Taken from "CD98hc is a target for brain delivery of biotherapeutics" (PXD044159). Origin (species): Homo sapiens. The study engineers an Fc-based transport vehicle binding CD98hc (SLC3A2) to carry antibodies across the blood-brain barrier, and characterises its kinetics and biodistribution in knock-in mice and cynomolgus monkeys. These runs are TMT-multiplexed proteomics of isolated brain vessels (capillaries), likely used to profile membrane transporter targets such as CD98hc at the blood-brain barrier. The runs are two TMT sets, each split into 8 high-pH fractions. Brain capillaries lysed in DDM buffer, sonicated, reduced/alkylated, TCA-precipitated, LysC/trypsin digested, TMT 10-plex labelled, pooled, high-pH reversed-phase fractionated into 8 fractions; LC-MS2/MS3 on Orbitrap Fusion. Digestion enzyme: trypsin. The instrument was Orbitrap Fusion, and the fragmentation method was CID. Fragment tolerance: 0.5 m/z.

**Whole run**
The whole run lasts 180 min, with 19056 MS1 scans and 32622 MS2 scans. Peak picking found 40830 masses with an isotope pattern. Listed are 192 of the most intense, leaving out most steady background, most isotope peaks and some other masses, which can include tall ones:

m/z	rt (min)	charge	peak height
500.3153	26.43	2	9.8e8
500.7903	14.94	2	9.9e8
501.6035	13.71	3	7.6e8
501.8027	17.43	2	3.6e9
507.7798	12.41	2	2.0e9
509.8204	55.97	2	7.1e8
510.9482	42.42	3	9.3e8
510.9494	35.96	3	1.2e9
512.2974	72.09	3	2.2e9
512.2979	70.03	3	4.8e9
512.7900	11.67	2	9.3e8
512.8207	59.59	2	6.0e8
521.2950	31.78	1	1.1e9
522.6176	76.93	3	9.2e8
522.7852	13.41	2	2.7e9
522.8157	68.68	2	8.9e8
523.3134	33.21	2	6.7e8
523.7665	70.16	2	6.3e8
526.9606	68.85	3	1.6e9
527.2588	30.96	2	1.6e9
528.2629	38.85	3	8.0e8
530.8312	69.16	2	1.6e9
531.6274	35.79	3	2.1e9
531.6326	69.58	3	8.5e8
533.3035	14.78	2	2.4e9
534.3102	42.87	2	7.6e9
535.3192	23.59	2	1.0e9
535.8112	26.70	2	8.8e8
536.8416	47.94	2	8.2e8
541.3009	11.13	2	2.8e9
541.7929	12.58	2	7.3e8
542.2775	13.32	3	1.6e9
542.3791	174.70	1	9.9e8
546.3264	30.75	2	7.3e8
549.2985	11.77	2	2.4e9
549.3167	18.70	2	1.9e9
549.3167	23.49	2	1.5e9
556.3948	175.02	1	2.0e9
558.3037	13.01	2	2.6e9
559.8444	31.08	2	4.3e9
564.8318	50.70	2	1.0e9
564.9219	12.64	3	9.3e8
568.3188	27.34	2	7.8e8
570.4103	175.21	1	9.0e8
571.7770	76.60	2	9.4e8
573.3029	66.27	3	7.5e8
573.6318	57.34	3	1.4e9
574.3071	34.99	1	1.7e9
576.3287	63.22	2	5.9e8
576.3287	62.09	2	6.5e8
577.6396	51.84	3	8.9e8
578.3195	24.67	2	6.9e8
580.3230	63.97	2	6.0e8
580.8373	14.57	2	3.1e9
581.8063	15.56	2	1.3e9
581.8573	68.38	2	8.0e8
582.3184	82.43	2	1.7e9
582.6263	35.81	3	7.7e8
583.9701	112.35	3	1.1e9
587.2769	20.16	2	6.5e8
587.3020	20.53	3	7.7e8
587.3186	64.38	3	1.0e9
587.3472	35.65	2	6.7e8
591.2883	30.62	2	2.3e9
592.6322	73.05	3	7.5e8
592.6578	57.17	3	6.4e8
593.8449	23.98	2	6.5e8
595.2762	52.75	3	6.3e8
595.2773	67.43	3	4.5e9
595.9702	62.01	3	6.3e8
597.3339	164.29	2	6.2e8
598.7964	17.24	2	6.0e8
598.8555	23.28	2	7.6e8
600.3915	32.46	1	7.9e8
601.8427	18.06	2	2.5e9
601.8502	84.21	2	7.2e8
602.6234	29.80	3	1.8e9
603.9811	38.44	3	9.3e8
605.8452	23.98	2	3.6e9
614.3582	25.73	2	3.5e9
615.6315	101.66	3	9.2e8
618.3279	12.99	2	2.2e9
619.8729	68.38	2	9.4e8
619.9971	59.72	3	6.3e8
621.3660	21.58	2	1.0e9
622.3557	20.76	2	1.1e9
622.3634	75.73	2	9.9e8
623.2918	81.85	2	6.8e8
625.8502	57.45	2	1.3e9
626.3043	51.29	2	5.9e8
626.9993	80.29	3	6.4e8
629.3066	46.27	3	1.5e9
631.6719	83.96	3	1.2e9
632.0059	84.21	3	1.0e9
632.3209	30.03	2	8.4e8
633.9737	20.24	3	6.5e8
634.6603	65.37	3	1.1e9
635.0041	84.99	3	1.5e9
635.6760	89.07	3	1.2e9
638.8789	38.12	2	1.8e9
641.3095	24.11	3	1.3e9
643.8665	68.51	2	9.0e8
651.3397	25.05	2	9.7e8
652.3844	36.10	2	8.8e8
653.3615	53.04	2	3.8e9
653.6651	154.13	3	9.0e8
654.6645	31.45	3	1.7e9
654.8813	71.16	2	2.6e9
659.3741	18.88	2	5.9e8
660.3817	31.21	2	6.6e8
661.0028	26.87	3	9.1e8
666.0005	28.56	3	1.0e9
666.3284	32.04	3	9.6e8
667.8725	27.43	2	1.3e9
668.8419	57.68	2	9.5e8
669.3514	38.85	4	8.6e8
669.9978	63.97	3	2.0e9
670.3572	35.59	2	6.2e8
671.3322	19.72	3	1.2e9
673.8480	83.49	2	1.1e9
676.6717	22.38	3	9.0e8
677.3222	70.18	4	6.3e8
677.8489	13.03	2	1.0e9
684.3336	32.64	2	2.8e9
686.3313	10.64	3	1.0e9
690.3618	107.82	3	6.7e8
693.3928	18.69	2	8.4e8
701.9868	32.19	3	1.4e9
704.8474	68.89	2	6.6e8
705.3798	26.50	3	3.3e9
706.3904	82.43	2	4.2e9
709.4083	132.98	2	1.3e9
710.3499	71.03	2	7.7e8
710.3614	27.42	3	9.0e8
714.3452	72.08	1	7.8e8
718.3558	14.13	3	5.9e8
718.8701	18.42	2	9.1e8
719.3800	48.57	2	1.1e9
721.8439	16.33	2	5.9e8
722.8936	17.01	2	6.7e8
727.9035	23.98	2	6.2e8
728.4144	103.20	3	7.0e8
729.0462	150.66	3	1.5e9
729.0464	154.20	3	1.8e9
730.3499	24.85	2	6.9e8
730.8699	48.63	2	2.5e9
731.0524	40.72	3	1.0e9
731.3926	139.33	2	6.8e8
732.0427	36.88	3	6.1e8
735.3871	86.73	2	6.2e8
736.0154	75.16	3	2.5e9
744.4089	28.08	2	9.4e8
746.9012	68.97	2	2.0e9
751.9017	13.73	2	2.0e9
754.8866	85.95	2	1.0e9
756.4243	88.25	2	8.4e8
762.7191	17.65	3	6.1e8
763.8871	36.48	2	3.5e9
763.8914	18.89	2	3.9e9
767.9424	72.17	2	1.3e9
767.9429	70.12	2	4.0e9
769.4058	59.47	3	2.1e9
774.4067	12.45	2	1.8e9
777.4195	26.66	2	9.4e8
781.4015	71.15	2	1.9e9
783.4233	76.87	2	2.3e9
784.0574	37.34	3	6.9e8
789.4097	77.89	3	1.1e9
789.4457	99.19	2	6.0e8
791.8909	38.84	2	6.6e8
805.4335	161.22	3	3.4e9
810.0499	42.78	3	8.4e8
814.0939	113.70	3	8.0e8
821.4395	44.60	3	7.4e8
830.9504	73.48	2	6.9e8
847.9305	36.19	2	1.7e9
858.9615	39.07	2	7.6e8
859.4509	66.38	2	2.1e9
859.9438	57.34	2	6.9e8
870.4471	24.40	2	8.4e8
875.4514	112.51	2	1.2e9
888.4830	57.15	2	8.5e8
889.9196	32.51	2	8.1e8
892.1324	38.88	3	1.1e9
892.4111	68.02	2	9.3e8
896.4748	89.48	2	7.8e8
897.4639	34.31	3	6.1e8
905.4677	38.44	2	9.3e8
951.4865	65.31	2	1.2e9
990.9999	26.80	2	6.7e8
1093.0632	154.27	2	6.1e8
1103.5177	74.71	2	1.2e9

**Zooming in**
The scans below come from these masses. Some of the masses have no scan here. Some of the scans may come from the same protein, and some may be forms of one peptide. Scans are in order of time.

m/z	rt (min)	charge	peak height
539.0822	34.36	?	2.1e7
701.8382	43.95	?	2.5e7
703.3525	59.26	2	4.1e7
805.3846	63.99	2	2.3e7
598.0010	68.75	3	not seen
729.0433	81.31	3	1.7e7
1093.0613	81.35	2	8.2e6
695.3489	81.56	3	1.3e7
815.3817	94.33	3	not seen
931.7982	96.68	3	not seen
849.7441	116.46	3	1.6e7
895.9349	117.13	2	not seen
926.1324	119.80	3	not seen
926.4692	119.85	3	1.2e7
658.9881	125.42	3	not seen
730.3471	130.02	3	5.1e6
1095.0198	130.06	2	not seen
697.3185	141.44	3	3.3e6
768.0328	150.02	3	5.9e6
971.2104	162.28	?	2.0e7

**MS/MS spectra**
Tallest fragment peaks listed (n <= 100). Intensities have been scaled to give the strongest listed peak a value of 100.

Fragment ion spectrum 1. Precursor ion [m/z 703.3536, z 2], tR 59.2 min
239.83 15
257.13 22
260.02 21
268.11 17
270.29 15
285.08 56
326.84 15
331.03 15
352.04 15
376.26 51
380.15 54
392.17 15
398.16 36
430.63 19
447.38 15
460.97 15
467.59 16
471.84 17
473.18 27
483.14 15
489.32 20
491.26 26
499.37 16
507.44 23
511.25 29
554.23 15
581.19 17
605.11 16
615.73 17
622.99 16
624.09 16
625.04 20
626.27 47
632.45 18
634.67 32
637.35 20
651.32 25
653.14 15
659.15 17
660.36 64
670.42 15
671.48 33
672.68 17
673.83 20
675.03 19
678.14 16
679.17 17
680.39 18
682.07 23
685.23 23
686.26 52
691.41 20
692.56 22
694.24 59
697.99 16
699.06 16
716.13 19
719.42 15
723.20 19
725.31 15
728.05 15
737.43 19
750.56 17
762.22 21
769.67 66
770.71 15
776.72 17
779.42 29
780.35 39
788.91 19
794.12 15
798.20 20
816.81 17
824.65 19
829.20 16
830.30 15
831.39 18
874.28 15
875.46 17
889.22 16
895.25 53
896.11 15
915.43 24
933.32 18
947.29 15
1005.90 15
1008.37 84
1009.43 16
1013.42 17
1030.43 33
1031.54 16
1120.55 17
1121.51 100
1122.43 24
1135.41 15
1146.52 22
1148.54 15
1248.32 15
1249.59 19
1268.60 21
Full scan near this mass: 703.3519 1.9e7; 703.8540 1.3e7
Peak identities:
a2+ 257.13
b2+ 285.08
y1+ 376.26
b3-H2O+ 380.15
b3+ 398.16
y2+ 491.26
b4+ 511.25
b5+ 626.27
y8++ 634.67
y3+ 651.32
prec-H2O++ 694.24
y4+ 780.35
y5+ 895.25
y5+ isotope 896.11
b7+ 915.43
y6+ 1008.37
y6+ isotope 1009.43
b8+ 1030.43
b8+ isotope 1031.54
y7+ 1121.51
y7+ isotope 1122.43
y8+ 1268.60
Top candidate: HFILDEC[+57.0215]DK[+229.1629], probability 99%
Protein: Spliceosome RNA helicase DDX39B (DDX39B, Q13838)

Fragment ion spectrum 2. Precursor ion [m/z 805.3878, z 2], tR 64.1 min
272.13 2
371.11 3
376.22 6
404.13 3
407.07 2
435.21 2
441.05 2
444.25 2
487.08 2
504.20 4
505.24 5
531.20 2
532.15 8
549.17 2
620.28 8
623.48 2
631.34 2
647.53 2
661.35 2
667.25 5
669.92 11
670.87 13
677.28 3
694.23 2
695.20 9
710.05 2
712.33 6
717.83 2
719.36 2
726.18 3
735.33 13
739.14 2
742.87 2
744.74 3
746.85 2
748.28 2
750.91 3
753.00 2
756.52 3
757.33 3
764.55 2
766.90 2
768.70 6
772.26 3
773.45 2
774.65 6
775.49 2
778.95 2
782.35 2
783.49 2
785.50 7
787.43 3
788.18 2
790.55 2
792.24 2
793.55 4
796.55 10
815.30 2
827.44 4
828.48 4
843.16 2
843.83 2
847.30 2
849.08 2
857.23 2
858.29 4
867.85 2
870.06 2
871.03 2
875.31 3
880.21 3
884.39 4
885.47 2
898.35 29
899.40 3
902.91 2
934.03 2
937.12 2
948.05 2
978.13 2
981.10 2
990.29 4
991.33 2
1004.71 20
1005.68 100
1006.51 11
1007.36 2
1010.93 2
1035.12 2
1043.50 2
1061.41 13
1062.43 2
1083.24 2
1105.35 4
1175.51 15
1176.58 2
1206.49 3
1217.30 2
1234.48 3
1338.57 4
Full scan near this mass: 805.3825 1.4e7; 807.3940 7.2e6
Peak identities:
b3+ 272.13
y1+ 376.22
a4+ 407.07
b4+ 435.21
y2+ 505.24
b5-NH3+ 532.15
b5+ 549.17
y3+ 620.28
y8++ 669.92
b6-H2O+ 694.23
b6-NH3+ 695.20
b6+ 712.33
y4+ 735.33
prec-H2O++ 796.55
b7-H2O+ 857.23
b7-NH3+ 858.29
b7+ 875.31
y5+ 898.35
y5+ isotope 899.40
b8+ 990.29
b8+ isotope 991.33
y6+ 1061.41
y6+ isotope 1062.43
b9+ 1105.35
y7+ 1175.51
y7+ isotope 1176.58
a10+ 1206.49
b10+ 1234.48
y8+ 1338.57
Top candidate: TGLYNYYDDEK[+229.1629], probability 90%
Protein: Serpin H1 (SERPINH1, P50454)

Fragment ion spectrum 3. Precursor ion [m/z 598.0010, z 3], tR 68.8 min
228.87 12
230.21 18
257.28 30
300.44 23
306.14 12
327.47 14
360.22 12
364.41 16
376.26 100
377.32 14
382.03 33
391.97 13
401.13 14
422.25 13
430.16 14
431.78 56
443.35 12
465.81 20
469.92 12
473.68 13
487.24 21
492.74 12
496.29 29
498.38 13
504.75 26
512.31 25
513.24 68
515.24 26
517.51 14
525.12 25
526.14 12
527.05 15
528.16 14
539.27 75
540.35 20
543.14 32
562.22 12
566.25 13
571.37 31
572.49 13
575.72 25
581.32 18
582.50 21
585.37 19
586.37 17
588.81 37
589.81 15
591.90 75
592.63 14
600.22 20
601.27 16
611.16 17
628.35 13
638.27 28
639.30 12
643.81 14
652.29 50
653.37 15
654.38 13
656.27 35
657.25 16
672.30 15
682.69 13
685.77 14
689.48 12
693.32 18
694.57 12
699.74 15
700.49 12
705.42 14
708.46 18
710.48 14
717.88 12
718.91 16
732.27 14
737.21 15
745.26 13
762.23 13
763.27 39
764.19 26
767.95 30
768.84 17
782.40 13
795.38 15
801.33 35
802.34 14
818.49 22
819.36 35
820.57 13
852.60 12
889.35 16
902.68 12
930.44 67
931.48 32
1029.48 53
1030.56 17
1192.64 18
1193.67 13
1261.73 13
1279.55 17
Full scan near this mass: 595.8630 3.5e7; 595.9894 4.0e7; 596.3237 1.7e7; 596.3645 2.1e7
Peak identities:
y2++ 257.28
y1+ 376.26
y1+ isotope 377.32
b5++ 401.13
y5++ 431.78
b6++ 465.81
y6++ or y2-NH3+ 496.29
y2+ 513.24
b7++ 515.24
b3+ 571.37
b3+ isotope 572.49
prec-H2O+++ 591.90
y3+ 600.22
y8++ 611.16
b4+ 672.30
y10++ 732.27
y4+ 763.27
b5+ 801.33
b5+ isotope 802.34
b6+ 930.44
b6+ isotope 931.48
b7+ 1029.48
b7+ isotope 1030.56
b8+ 1192.64
b8+ isotope 1193.67
b9+ 1279.55
Top candidate: [+229.1629]-VLETEEVYSHK[+229.1629], probability 99%
Protein: G protein-coupled receptor kinase 5 (GRK5, P34947)

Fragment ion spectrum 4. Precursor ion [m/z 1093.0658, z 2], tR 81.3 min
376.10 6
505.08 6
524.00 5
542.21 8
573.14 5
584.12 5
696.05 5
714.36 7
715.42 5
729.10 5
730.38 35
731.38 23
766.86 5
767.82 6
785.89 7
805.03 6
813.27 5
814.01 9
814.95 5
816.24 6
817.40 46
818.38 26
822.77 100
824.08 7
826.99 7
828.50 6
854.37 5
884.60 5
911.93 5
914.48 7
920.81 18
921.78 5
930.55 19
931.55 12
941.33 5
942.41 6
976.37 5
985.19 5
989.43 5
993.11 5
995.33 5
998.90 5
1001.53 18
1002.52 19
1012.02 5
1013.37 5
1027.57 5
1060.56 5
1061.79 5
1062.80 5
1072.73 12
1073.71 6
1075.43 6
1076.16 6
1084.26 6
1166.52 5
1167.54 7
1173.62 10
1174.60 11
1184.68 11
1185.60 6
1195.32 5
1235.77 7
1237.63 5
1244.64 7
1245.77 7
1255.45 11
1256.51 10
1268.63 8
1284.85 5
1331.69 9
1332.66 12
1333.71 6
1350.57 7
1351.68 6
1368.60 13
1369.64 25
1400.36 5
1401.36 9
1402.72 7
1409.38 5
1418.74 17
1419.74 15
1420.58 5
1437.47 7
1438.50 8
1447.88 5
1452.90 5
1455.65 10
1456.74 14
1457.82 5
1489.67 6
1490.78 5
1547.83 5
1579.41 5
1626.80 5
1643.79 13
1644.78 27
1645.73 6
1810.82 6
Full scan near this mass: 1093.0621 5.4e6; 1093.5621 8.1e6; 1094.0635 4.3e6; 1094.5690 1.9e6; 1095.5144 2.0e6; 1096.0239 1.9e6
Peak identities:
y1+ 376.10
b5+ 542.21
y4+ 730.38
y5+ 817.40
y5+ isotope 818.38
y15++ 822.77
b9+ 854.37
y17++ 920.81
y6+ 930.55
y6+ isotope 931.55
b10+ 941.33
y7+ 1001.53
y8+ 1072.73
y8+ isotope 1073.71
b13-H2O+ 1166.52
y9+ 1173.62
b13+ 1184.68
b13+ isotope 1185.60
y10+ 1244.64
b14+ 1255.45
b14+ isotope 1256.51
y11+ 1331.69
b15-H2O+ 1350.57
b15-H2O+ isotope 1351.68
b15+ 1368.60
y12+ 1418.74
y12+ isotope 1419.74
b16+ 1455.65
y13+ 1489.67
y13+ isotope 1490.78
y15-NH3+ 1626.80
y15+ 1643.79
Top candidate: TDEPVPGASSATAALSPQEK[+229.1629], probability 99%
Protein: Tensin-1 (TNS1, Q9HBL0)

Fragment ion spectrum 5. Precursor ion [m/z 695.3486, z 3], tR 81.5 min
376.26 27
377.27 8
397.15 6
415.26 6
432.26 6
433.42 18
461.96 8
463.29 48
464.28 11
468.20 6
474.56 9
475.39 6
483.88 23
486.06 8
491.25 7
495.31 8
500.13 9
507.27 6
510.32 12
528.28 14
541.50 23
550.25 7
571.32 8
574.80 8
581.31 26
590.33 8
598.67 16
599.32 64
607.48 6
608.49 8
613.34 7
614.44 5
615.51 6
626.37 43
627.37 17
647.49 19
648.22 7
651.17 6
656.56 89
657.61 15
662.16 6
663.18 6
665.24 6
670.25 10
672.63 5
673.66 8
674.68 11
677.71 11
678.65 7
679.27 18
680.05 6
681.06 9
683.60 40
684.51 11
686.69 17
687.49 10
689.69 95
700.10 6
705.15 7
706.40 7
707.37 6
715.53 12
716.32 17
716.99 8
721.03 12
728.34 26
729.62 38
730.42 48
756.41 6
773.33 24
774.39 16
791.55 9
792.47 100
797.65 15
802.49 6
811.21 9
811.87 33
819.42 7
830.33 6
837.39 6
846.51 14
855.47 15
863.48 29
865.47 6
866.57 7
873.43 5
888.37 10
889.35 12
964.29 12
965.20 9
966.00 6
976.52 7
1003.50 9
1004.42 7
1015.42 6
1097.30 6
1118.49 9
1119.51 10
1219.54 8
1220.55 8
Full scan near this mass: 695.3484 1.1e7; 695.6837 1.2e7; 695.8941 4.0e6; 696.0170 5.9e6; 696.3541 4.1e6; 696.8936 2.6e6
Peak identities:
y1+ 376.26
y1+ isotope 377.27
b6++ 433.42
y2+ 463.29
y2+ isotope 464.28
b7++ 483.88
b8++ 541.50
b9++ 598.67
b4+ 613.34
y3+ 626.37
y3+ isotope 627.37
b10++ 656.56
y9++ 679.27
prec-H2O+++ 689.69
b5+ 728.34
b11++ 729.62
y4-NH3+ 756.41
y4+ 773.33
b12++ 811.87
b6+ 865.47
y5+ 888.37
y6+ 1003.50
y6+ isotope 1004.42
y7+ 1118.49
y8+ 1219.54
Top candidate: [+229.1629]-GVNLDHTDDDFYSK[+229.1629], probability 99%
Protein: G protein-coupled receptor kinase 5 (GRK5, P34947)

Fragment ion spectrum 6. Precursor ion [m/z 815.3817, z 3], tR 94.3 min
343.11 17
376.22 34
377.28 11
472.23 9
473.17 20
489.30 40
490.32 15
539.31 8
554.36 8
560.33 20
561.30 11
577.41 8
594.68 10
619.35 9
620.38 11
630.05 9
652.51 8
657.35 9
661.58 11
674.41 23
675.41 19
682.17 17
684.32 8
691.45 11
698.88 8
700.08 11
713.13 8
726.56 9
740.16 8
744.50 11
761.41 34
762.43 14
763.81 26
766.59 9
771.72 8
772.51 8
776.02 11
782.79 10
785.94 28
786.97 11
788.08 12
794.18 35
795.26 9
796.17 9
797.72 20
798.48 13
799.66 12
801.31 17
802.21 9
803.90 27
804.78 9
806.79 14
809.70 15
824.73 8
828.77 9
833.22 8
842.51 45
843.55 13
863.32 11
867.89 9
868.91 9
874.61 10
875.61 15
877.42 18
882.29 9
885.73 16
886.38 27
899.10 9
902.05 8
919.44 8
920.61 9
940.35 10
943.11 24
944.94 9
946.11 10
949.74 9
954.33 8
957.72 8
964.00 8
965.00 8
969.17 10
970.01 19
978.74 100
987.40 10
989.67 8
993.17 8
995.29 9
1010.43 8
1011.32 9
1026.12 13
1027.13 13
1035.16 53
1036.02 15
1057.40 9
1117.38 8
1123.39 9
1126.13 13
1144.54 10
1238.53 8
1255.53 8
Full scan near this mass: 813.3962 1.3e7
Peak identities:
y1+ 376.22
y1+ isotope 377.28
y2-NH3+ 472.23
y2+ 489.30
y2+ isotope 490.32
y3+ 560.33
y4-NH3+ 657.35
y10++ 661.58
y4+ 674.41
y5+ 761.41
y5+ isotope 762.43
b14++ 785.94
b15++ 842.51
y13++ 867.89
y6+ 874.61
b16++ 885.73
b17++ 943.11
b18++ 978.74
y7+ 989.67
b9+ or y16++ 1010.43
b19++ 1035.16
b10+ 1123.39
b11+ 1238.53
Top candidate: GHDDLGDHYLDC[+57.0215]GDLSNALK[+229.1629], probability 99%
Protein: COP9 signalosome complex subunit 1 (GPS1, Q13098)

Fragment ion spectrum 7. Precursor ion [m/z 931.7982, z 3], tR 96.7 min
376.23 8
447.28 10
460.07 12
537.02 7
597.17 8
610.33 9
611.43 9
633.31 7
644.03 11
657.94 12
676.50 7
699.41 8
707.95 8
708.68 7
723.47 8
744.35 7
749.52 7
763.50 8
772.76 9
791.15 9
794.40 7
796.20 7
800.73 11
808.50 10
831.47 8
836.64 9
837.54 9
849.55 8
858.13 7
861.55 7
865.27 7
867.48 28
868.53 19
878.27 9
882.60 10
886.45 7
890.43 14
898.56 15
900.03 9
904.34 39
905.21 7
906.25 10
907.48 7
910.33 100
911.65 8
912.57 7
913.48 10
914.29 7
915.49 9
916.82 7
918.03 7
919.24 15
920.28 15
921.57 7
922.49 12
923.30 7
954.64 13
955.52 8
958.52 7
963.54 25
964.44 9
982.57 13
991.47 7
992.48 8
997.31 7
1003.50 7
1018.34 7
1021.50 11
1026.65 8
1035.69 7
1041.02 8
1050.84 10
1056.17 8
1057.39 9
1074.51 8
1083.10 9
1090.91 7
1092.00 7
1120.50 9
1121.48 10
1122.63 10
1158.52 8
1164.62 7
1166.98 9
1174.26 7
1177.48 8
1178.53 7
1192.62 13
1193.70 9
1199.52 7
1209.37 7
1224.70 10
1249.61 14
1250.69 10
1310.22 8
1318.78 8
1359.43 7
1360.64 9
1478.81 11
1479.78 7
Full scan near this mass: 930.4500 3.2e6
Peak identities:
y1+ 376.23
y2+ 447.28
b2+ 460.07
y3+ 610.33
b10++ 657.94
y4+ 723.47
b13++ 800.73
y13++ 808.50
y6+ 867.48
y6+ isotope 868.53
y15++ 886.45
b6-H2O+ 904.34
b6-H2O+ isotope 905.21
b15++ 906.25
b6+ 922.49
b6+ isotope 923.30
b16-H2O++ 954.64
b16++ 963.54
y7+ 982.57
b7-H2O+ 1003.50
b7+ 1021.50
b18-H2O++ 1026.65
b18++ 1035.69
b19-H2O++ 1083.10
b19++ 1092.00
b8+ 1120.50
y20++ 1166.98
b9+ 1177.48
b9+ isotope 1178.53
y9+ 1192.62
y9+ isotope 1193.70
y21++ 1224.70
y10+ 1249.61
y10+ isotope 1250.69
y12+ 1478.81
y12+ isotope 1479.78
Top candidate: [+229.1629]-DDGM[+15.9949]EEVVGHTQGPLDGSLYAK[+229.1629] via the M+1 peak, probability 99%
Protein: Tensin-1 (TNS1, Q9HBL0)

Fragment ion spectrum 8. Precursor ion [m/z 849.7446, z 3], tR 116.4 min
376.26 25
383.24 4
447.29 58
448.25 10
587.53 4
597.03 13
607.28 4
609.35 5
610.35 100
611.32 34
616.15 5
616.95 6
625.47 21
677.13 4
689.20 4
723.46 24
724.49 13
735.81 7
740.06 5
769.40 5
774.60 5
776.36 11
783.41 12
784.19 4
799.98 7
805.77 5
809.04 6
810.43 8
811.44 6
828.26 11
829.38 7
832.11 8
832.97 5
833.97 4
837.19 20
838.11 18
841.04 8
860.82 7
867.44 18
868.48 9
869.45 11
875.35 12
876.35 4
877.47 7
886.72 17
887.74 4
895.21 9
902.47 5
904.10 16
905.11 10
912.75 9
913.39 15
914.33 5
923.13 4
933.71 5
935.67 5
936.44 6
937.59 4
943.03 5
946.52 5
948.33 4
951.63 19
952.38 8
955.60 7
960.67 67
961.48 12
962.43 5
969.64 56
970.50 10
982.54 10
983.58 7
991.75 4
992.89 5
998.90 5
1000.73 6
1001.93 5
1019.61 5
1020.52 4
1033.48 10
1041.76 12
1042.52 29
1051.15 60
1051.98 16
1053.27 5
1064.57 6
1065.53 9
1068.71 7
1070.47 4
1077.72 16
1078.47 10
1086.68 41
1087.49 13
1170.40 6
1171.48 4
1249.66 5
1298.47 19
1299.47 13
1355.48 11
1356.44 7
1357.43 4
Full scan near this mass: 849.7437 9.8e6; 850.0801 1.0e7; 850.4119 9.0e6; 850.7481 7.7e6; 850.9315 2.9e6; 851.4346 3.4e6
Peak identities:
y1+ 376.26
y2+ 447.29
y2+ isotope 448.25
y9++ 597.03
y3+ 610.35
y3+ isotope 611.32
y10++ 625.47
b6+ 677.13
y4+ 723.46
y4+ isotope 724.49
y12++ 740.06
b7+ 776.36
b15++ 783.41
y5+ 810.43
y14++ 837.19
b16++ 841.04
y6+ 867.44
y6+ isotope 868.48
b17++ 869.45
b8+ 875.35
b8+ isotope 876.35
y15++ 886.72
b18-H2O++ 904.10
b18++ 912.75
b19-H2O++ 960.67
b19++ 969.64
y7+ 982.54
y7+ isotope 983.58
b20++ 1051.15
y18++ 1065.53
b21++ 1086.68
b11+ 1170.40
b11+ isotope 1171.48
y10+ 1249.66
b12+ 1298.47
b12+ isotope 1299.47
b13+ 1355.48
b13+ isotope 1356.44
Top candidate: DDGMEEVVGHTQGPLDGSLYAK[+229.1629], probability 99%
Protein: Tensin-1 (TNS1, Q9HBL0)

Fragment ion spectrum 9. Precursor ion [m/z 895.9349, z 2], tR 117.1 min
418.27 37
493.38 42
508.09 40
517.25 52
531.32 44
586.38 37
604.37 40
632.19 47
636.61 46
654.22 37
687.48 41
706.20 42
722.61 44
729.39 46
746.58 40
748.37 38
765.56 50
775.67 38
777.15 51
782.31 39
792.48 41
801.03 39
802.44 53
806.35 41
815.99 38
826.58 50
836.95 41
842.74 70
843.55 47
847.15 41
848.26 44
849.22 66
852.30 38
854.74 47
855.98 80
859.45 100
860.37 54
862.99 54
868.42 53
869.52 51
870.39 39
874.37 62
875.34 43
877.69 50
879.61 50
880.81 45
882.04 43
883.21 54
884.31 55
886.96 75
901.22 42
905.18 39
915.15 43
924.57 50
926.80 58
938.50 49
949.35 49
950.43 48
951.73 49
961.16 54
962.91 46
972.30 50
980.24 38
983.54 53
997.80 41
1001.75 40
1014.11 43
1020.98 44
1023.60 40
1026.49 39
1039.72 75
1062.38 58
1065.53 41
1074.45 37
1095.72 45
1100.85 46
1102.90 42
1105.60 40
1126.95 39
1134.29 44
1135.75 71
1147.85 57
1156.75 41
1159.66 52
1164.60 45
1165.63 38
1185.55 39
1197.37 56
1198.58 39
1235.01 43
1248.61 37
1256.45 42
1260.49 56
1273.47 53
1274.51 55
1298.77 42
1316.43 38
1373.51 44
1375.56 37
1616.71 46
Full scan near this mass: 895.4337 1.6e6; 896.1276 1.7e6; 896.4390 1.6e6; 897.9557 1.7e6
Peak identities:
y3+ 418.27
y4+ 517.25
b3+ 531.32
y5+ or b4+ 632.19
y6+ 729.39
prec-H2O++ 886.96
b6+ 949.35
b7+ 1062.38
y9+ or b8+ 1159.66
y10+ 1260.49
b9+ 1274.51
b10+ 1373.51
y11+ 1375.56
b12+ 1616.71
Top candidate: [+229.1629]-GEDTWMLPDVNER, probability 90%
Protein: CWF19-like protein 2 (CWF19L2, Q2TBE0)

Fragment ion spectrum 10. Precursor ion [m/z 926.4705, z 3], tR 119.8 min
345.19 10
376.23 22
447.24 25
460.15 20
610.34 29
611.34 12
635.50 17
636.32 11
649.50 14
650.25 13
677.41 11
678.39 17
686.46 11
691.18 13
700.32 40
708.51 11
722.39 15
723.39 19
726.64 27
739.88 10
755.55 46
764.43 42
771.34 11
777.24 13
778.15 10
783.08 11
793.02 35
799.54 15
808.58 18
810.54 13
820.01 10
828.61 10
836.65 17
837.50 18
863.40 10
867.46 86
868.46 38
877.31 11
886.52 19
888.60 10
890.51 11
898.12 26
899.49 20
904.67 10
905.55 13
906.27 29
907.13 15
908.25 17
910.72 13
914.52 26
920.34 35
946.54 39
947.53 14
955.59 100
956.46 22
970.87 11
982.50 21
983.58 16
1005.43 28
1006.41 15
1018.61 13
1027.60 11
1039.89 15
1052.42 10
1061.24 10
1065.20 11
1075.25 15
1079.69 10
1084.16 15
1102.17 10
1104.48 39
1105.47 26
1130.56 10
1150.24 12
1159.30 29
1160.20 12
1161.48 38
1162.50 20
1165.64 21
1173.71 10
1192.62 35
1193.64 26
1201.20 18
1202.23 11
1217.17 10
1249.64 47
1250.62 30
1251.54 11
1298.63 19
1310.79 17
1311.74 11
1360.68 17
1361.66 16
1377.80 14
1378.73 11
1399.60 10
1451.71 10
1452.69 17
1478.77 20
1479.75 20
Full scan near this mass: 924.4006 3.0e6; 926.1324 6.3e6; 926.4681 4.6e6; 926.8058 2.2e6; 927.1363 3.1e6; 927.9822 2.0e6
Peak identities:
b1+ 345.19
y1+ 376.23
y2+ 447.24
b2+ 460.15
y3+ 610.34
y3+ isotope 611.34
b11++ 700.32
y4+ 723.39
y12++ 739.88
b12-H2O++ 755.55
b12++ 764.43
b5+ 777.24
b13++ 793.02
y13++ 808.58
y5+ 810.54
y6+ 867.46
y6+ isotope 868.46
y15++ 886.52
b15++ 898.12
b6+ 906.27
b6+ isotope 907.13
prec-H2O+++ 920.34
b16-H2O++ 946.54
b16++ 955.59
y7+ 982.50
y7+ isotope 983.58
b7+ 1005.43
b7+ isotope 1006.41
b18++ 1027.60
y18++ 1065.20
b19++ 1084.16
b8+ 1104.48
b8+ isotope 1105.47
y19++ 1130.56
y20++ 1159.30
b9+ 1161.48
b9+ isotope 1162.50
b20++ 1165.64
y9+ 1192.62
y9+ isotope 1193.64
b21++ 1201.20
y10+ 1249.64
y10+ isotope 1250.62
b10+ 1298.63
y11+ 1377.80
y11+ isotope 1378.73
b11+ 1399.60
y12+ 1478.77
y12+ isotope 1479.75
Top candidate: [+229.1629]-DDGMEEVVGHTQGPLDGSLYAK[+229.1629] via the M+1 peak, probability 99%
Protein: Tensin-1 (TNS1, Q9HBL0)

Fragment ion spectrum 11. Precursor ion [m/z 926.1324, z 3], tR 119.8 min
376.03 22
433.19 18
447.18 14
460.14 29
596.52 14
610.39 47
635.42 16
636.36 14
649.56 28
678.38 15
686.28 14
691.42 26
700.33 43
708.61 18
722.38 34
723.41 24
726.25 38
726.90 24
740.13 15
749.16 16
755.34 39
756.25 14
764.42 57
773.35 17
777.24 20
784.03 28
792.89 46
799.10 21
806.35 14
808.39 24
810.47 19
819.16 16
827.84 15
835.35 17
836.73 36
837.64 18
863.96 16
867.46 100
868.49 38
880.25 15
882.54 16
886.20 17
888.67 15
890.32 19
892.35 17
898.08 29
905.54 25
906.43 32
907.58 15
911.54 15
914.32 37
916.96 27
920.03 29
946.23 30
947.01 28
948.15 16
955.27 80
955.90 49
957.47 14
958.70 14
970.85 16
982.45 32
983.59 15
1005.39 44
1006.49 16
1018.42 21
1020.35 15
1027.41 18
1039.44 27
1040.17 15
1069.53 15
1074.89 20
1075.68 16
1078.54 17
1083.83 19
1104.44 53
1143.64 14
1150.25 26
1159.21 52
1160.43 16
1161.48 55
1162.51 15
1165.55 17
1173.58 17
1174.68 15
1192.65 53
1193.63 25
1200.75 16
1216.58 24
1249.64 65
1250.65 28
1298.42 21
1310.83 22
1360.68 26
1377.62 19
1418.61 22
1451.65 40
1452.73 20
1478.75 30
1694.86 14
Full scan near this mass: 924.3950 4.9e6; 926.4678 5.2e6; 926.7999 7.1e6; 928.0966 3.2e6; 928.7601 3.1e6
Compared with scan 8, this peptide measures about 229.16 Da heavier. Recurring here: scan 8's y3+, y4+, y5+, y6+, y7+, y10+, y12++ and y14++. Moved by the same mass, divided by the ion's charge: scan 8's b6+ to 906.43, b7+ to 1005.39, b8+ to 1104.44, b15++ to 898.08, b16++ to 955.27.
Peak identities:
y2+ 447.18
b2+ 460.14
y3+ 610.39
b11-H2O++ 691.42
b11++ 700.33
y4+ 723.41
y12++ 740.13
b12-H2O++ 755.34
b12++ 764.42
b5+ 777.24
b13++ 792.89
y13++ 808.39
y5+ 810.47
y14++ 836.73
y6+ 867.46
y6+ isotope 868.49
b15++ 898.08
b6+ 906.43
b6+ isotope 907.58
b16++ 955.27
y7+ 982.45
y7+ isotope 983.59
b7+ 1005.39
b7+ isotope 1006.49
b18-H2O++ 1018.42
b18++ 1027.41
y8-NH3+ 1078.54
b8+ 1104.44
y20++ 1159.21
b9+ 1161.48
b9+ isotope 1162.51
b20++ 1165.55
y9+ 1192.65
y9+ isotope 1193.63
y21++ 1216.58
y10+ 1249.64
y10+ isotope 1250.65
y11-NH3+ 1360.68
y11+ 1377.62
y12+ 1478.75
Top candidate: [+229.1629]-DDGMEEVVGHTQGPLDGSLYAK[+229.1629], probability 99%
Protein: Tensin-1 (TNS1, Q9HBL0)

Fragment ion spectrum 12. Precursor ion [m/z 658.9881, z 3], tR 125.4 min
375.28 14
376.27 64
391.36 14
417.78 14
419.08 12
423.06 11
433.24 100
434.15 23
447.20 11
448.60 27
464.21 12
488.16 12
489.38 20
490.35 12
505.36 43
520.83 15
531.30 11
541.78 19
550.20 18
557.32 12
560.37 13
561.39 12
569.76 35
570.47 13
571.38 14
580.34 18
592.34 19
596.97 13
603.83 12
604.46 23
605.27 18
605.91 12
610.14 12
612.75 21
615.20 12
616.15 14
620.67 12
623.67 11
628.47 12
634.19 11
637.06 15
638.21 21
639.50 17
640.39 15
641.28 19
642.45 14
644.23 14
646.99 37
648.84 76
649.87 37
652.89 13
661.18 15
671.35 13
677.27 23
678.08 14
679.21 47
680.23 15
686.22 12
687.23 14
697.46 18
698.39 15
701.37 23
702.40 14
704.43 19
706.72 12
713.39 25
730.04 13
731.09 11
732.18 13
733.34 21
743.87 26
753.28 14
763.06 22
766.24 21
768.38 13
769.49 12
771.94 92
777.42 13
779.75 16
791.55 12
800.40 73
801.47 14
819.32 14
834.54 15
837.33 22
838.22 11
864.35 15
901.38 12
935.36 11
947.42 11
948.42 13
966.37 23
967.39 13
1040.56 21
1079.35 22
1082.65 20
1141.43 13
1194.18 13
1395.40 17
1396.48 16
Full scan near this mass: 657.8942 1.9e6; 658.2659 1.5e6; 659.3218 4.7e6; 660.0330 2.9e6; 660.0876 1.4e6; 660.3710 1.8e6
Peak identities:
y1+ 376.27
b4-H2O+ or b8++ 419.08
y2+ 433.24
y2+ isotope 434.15
y8++ 505.36
b5+ 550.20
y9++ 569.76
y3+ 580.34
b12++ 641.28
y11++ 648.84
b6+ 679.21
b6+ isotope 680.23
y12++ 713.39
b7+ 766.24
b15++ 771.94
b16++ 800.40
b8-H2O+ 819.32
b8+ 837.33
b8+ isotope 838.22
b9+ 966.37
b9+ isotope 967.39
b10+ 1079.35
Top candidate: SSDFLESAELDSGGFGK[+229.1629], probability 99%
Protein: Receptor-interacting serine/threonine-protein kinase 1 (RIPK1, Q13546)

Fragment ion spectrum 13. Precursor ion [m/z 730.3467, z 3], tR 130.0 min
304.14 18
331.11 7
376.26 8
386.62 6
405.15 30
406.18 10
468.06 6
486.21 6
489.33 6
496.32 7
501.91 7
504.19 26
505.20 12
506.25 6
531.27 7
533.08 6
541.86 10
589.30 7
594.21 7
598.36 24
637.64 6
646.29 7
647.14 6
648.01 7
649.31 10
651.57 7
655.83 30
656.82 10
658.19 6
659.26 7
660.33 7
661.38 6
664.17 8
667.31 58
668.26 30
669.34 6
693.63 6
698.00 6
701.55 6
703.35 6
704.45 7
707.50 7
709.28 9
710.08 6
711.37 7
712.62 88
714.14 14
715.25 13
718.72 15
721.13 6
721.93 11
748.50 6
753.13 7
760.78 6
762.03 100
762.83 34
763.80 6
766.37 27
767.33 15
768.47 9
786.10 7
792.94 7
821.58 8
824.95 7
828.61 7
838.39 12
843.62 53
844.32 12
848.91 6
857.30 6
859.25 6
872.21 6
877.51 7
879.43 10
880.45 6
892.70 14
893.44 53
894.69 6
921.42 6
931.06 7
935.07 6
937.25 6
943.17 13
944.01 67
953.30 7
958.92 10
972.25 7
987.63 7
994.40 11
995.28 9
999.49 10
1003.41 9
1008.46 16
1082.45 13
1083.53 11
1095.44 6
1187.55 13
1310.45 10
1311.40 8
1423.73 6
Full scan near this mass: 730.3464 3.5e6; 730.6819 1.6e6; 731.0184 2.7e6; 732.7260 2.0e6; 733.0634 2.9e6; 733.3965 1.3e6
Peak identities:
y2+ 304.14
b1+ 331.11
y3+ 405.15
y3+ isotope 406.18
y4-H2O+ 486.21
y4+ 504.19
y4+ isotope 505.20
b7++ 541.86
b8++ 598.36
y5-H2O+ 649.31
b9++ 655.83
y5+ 667.31
y5+ isotope 668.26
b10++ 712.62
b11++ 762.03
y6+ 766.37
y6+ isotope 767.33
b12++ 843.62
y7+ 879.43
y7+ isotope 880.45
b13++ 892.70
b6+ 953.30
y8+ 994.40
y8+ isotope 995.28
b15++ 1008.46
b7+ 1082.45
b7+ isotope 1083.53
b9+ 1310.45
b9+ isotope 1311.40
b10+ 1423.73
Top candidate: [+229.1629]-TMEDSC[+57.0215]ELDLVYVTER, probability 99%
Protein: Tensin-1 (TNS1, Q9HBL0)

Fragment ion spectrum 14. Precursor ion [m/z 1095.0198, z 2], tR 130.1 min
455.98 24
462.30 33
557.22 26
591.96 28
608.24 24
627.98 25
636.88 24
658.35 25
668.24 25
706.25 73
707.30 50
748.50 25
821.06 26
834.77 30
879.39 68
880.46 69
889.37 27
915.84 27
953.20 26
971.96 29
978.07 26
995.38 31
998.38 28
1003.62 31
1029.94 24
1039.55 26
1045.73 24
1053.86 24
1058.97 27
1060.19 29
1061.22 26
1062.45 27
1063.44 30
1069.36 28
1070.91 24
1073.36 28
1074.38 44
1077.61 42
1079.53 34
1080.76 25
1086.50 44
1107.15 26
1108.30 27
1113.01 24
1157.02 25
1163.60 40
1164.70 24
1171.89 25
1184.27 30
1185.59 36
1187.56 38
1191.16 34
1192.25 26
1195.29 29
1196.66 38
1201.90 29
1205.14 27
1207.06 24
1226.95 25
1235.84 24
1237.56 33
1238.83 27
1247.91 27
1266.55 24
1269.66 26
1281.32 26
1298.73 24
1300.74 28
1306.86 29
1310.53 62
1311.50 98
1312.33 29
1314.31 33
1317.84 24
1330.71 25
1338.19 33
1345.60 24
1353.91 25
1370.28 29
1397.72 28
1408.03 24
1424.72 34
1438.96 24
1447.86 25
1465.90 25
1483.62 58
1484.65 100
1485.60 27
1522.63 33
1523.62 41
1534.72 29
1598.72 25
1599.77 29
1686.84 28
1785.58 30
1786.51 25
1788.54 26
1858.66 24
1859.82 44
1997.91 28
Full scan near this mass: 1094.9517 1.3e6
The same neutral mass as scan 13, at another charge and at about the same time. Shared peaks include scan 13's b6+, b9+ and y7+.
Peak identities:
b2+ 462.30
b4+ 706.25
y7+ 879.39
b6+ 953.20
b9+ 1310.53
y12+ 1483.62
b11+ 1522.63
y13+ 1598.72
y13+ isotope 1599.77
y15+ 1858.66
Top candidate: [+229.1629]-TMEDSC[+57.0215]ELDLVYVTER, probability 90%
Protein: Tensin-1 (TNS1, Q9HBL0)

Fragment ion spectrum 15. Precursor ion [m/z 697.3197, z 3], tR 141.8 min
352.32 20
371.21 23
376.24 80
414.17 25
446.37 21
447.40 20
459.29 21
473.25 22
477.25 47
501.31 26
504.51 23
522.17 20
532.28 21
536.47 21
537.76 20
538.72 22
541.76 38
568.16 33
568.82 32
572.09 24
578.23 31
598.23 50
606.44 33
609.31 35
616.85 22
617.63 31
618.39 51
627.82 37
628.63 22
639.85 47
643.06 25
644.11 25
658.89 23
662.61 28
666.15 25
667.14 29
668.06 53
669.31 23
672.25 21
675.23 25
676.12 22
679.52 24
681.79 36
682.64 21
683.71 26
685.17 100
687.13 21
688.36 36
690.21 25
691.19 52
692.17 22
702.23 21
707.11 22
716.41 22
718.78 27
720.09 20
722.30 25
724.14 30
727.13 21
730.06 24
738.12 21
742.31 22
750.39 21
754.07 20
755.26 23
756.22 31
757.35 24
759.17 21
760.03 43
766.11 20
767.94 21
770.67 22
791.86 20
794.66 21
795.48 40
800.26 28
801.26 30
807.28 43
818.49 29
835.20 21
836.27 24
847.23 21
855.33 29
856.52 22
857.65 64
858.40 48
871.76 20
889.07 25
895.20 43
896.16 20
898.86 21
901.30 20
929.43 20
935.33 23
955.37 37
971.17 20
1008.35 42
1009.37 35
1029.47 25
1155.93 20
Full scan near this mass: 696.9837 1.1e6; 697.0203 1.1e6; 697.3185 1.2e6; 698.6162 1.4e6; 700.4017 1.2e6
Peak identities:
y1+ 376.24
y2-H2O+ 459.29
y2+ 477.25
b4+ 522.17
y7++ 541.76
b9++ 578.23
y8++ 598.23
y3+ 606.44
b10++ 627.82
b11++ 685.17
b13++ 807.28
y5+ 836.27
b14++ 857.65
b7+ 895.20
b7+ isotope 896.16
b8+ 1008.35
Top candidate: FMQDPM[+15.9949]EIFVDDETK[+229.1629], probability 40%; or FMQDP[+15.9949]MEIFVDDETK[+229.1629], probability 30%; or FM[+15.9949]QDPMEIFVDDETK[+229.1629], probability 20%
These differ only in where the modification sits.
Protein: Spliceosome RNA helicase DDX39B (DDX39B, Q13838)

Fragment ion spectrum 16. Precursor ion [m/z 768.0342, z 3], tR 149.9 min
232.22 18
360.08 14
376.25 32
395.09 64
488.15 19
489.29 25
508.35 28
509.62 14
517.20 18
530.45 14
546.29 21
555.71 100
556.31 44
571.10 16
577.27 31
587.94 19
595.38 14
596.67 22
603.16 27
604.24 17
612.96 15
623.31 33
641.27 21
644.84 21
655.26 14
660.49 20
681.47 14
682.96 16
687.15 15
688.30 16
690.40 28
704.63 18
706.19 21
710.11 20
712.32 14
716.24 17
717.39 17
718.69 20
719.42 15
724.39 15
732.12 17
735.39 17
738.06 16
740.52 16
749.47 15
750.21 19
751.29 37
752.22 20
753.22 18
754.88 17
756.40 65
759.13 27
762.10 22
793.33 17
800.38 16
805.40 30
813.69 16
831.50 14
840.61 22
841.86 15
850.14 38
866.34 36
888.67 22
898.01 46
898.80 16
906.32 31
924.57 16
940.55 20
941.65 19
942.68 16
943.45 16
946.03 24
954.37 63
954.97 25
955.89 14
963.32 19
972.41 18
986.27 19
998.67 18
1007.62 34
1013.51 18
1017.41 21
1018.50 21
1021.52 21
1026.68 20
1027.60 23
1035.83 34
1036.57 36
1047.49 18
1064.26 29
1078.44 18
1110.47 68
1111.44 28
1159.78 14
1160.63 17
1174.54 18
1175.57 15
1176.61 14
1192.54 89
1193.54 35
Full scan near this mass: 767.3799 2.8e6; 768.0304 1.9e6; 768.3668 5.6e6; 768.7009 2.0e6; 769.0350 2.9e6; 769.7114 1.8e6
Peak identities:
y2+ 232.22
y6++ 376.25
y3+ 395.09
y4+ 508.35
y9++ 555.71
b3+ 577.27
b9++ 596.67
y10++ 612.96
y5+ 623.31
y11++ 641.27
b4+ 690.40
y13++ 749.47
y6+ 751.29
y6+ isotope 752.22
b5+ 805.40
b13++ 840.61
y7+ 866.34
b14++ 898.01
b6+ 906.32
b15++ 954.37
y8+ 1013.51
b7+ 1021.52
b16++ 1035.83
b8+ 1078.44
y9+ 1110.47
y9+ isotope 1111.44
b9-H2O+ 1174.54
b9-H2O+ isotope 1175.57
b9+ 1192.54
b9+ isotope 1193.54
Top candidate: [+229.1629]-AFELDTDGNPFDQDIYGR, probability 99%
Protein: Serpin H1 (SERPINH1, P50454)

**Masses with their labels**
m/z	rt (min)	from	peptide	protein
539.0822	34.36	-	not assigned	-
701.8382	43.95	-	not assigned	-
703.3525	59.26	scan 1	HFILDEC[+57.0215]DK[+229.1629]	DDX39B
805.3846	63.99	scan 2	TGLYNYYDDEK[+229.1629]	SERPINH1
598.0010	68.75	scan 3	[+229.1629]-VLETEEVYSHK[+229.1629]	GRK5
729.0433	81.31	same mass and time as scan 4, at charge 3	TDEPVPGASSATAALSPQEK[+229.1629]	TNS1
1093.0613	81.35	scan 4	TDEPVPGASSATAALSPQEK[+229.1629]	TNS1
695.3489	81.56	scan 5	[+229.1629]-GVNLDHTDDDFYSK[+229.1629]	GRK5
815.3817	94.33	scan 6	GHDDLGDHYLDC[+57.0215]GDLSNALK[+229.1629]	GPS1
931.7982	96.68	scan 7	[+229.1629]-DDGM[+15.9949]EEVVGHTQGPLDGSLYAK[+229.1629] via the M+1 peak	TNS1
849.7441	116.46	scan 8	DDGMEEVVGHTQGPLDGSLYAK[+229.1629]	TNS1
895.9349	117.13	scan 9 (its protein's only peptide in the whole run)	[+229.1629]-GEDTWMLPDVNER	CWF19L2 (rests on one peptide)
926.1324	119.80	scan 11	[+229.1629]-DDGMEEVVGHTQGPLDGSLYAK[+229.1629]	TNS1
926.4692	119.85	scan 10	[+229.1629]-DDGMEEVVGHTQGPLDGSLYAK[+229.1629] via the M+1 peak	TNS1
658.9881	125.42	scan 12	SSDFLESAELDSGGFGK[+229.1629]	RIPK1
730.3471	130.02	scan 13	[+229.1629]-TMEDSC[+57.0215]ELDLVYVTER	TNS1
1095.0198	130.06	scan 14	[+229.1629]-TMEDSC[+57.0215]ELDLVYVTER	TNS1
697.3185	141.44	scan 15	FMQDPM[+15.9949]EIFVDDETK[+229.1629] (site uncertain)	DDX39B
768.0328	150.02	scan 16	[+229.1629]-AFELDTDGNPFDQDIYGR	SERPINH1
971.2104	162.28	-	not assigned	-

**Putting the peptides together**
- Scans 1 and 15: 2 peptides of Spliceosome RNA helicase DDX39B (DDX39B, Q13838). These scans cover residues 192-200 and 242-256 of its 428 residues.
- Scans 2 and 16: 2 peptides of Serpin H1 (SERPINH1, P50454). These scans cover residues 240-250 and 356-373 of its 418 residues.
- Scans 3 and 5: 2 peptides of G protein-coupled receptor kinase 5 (GRK5, P34947). These scans cover residues 401-411 and 488-501 of its 590 residues.
- Scans 4, 7, 8, 10, 11, 13 and 14: 3 peptides of Tensin-1 (TNS1, Q9HBL0). These scans cover residues 131-146, 472-493 and 543-562 of its 1839 residues.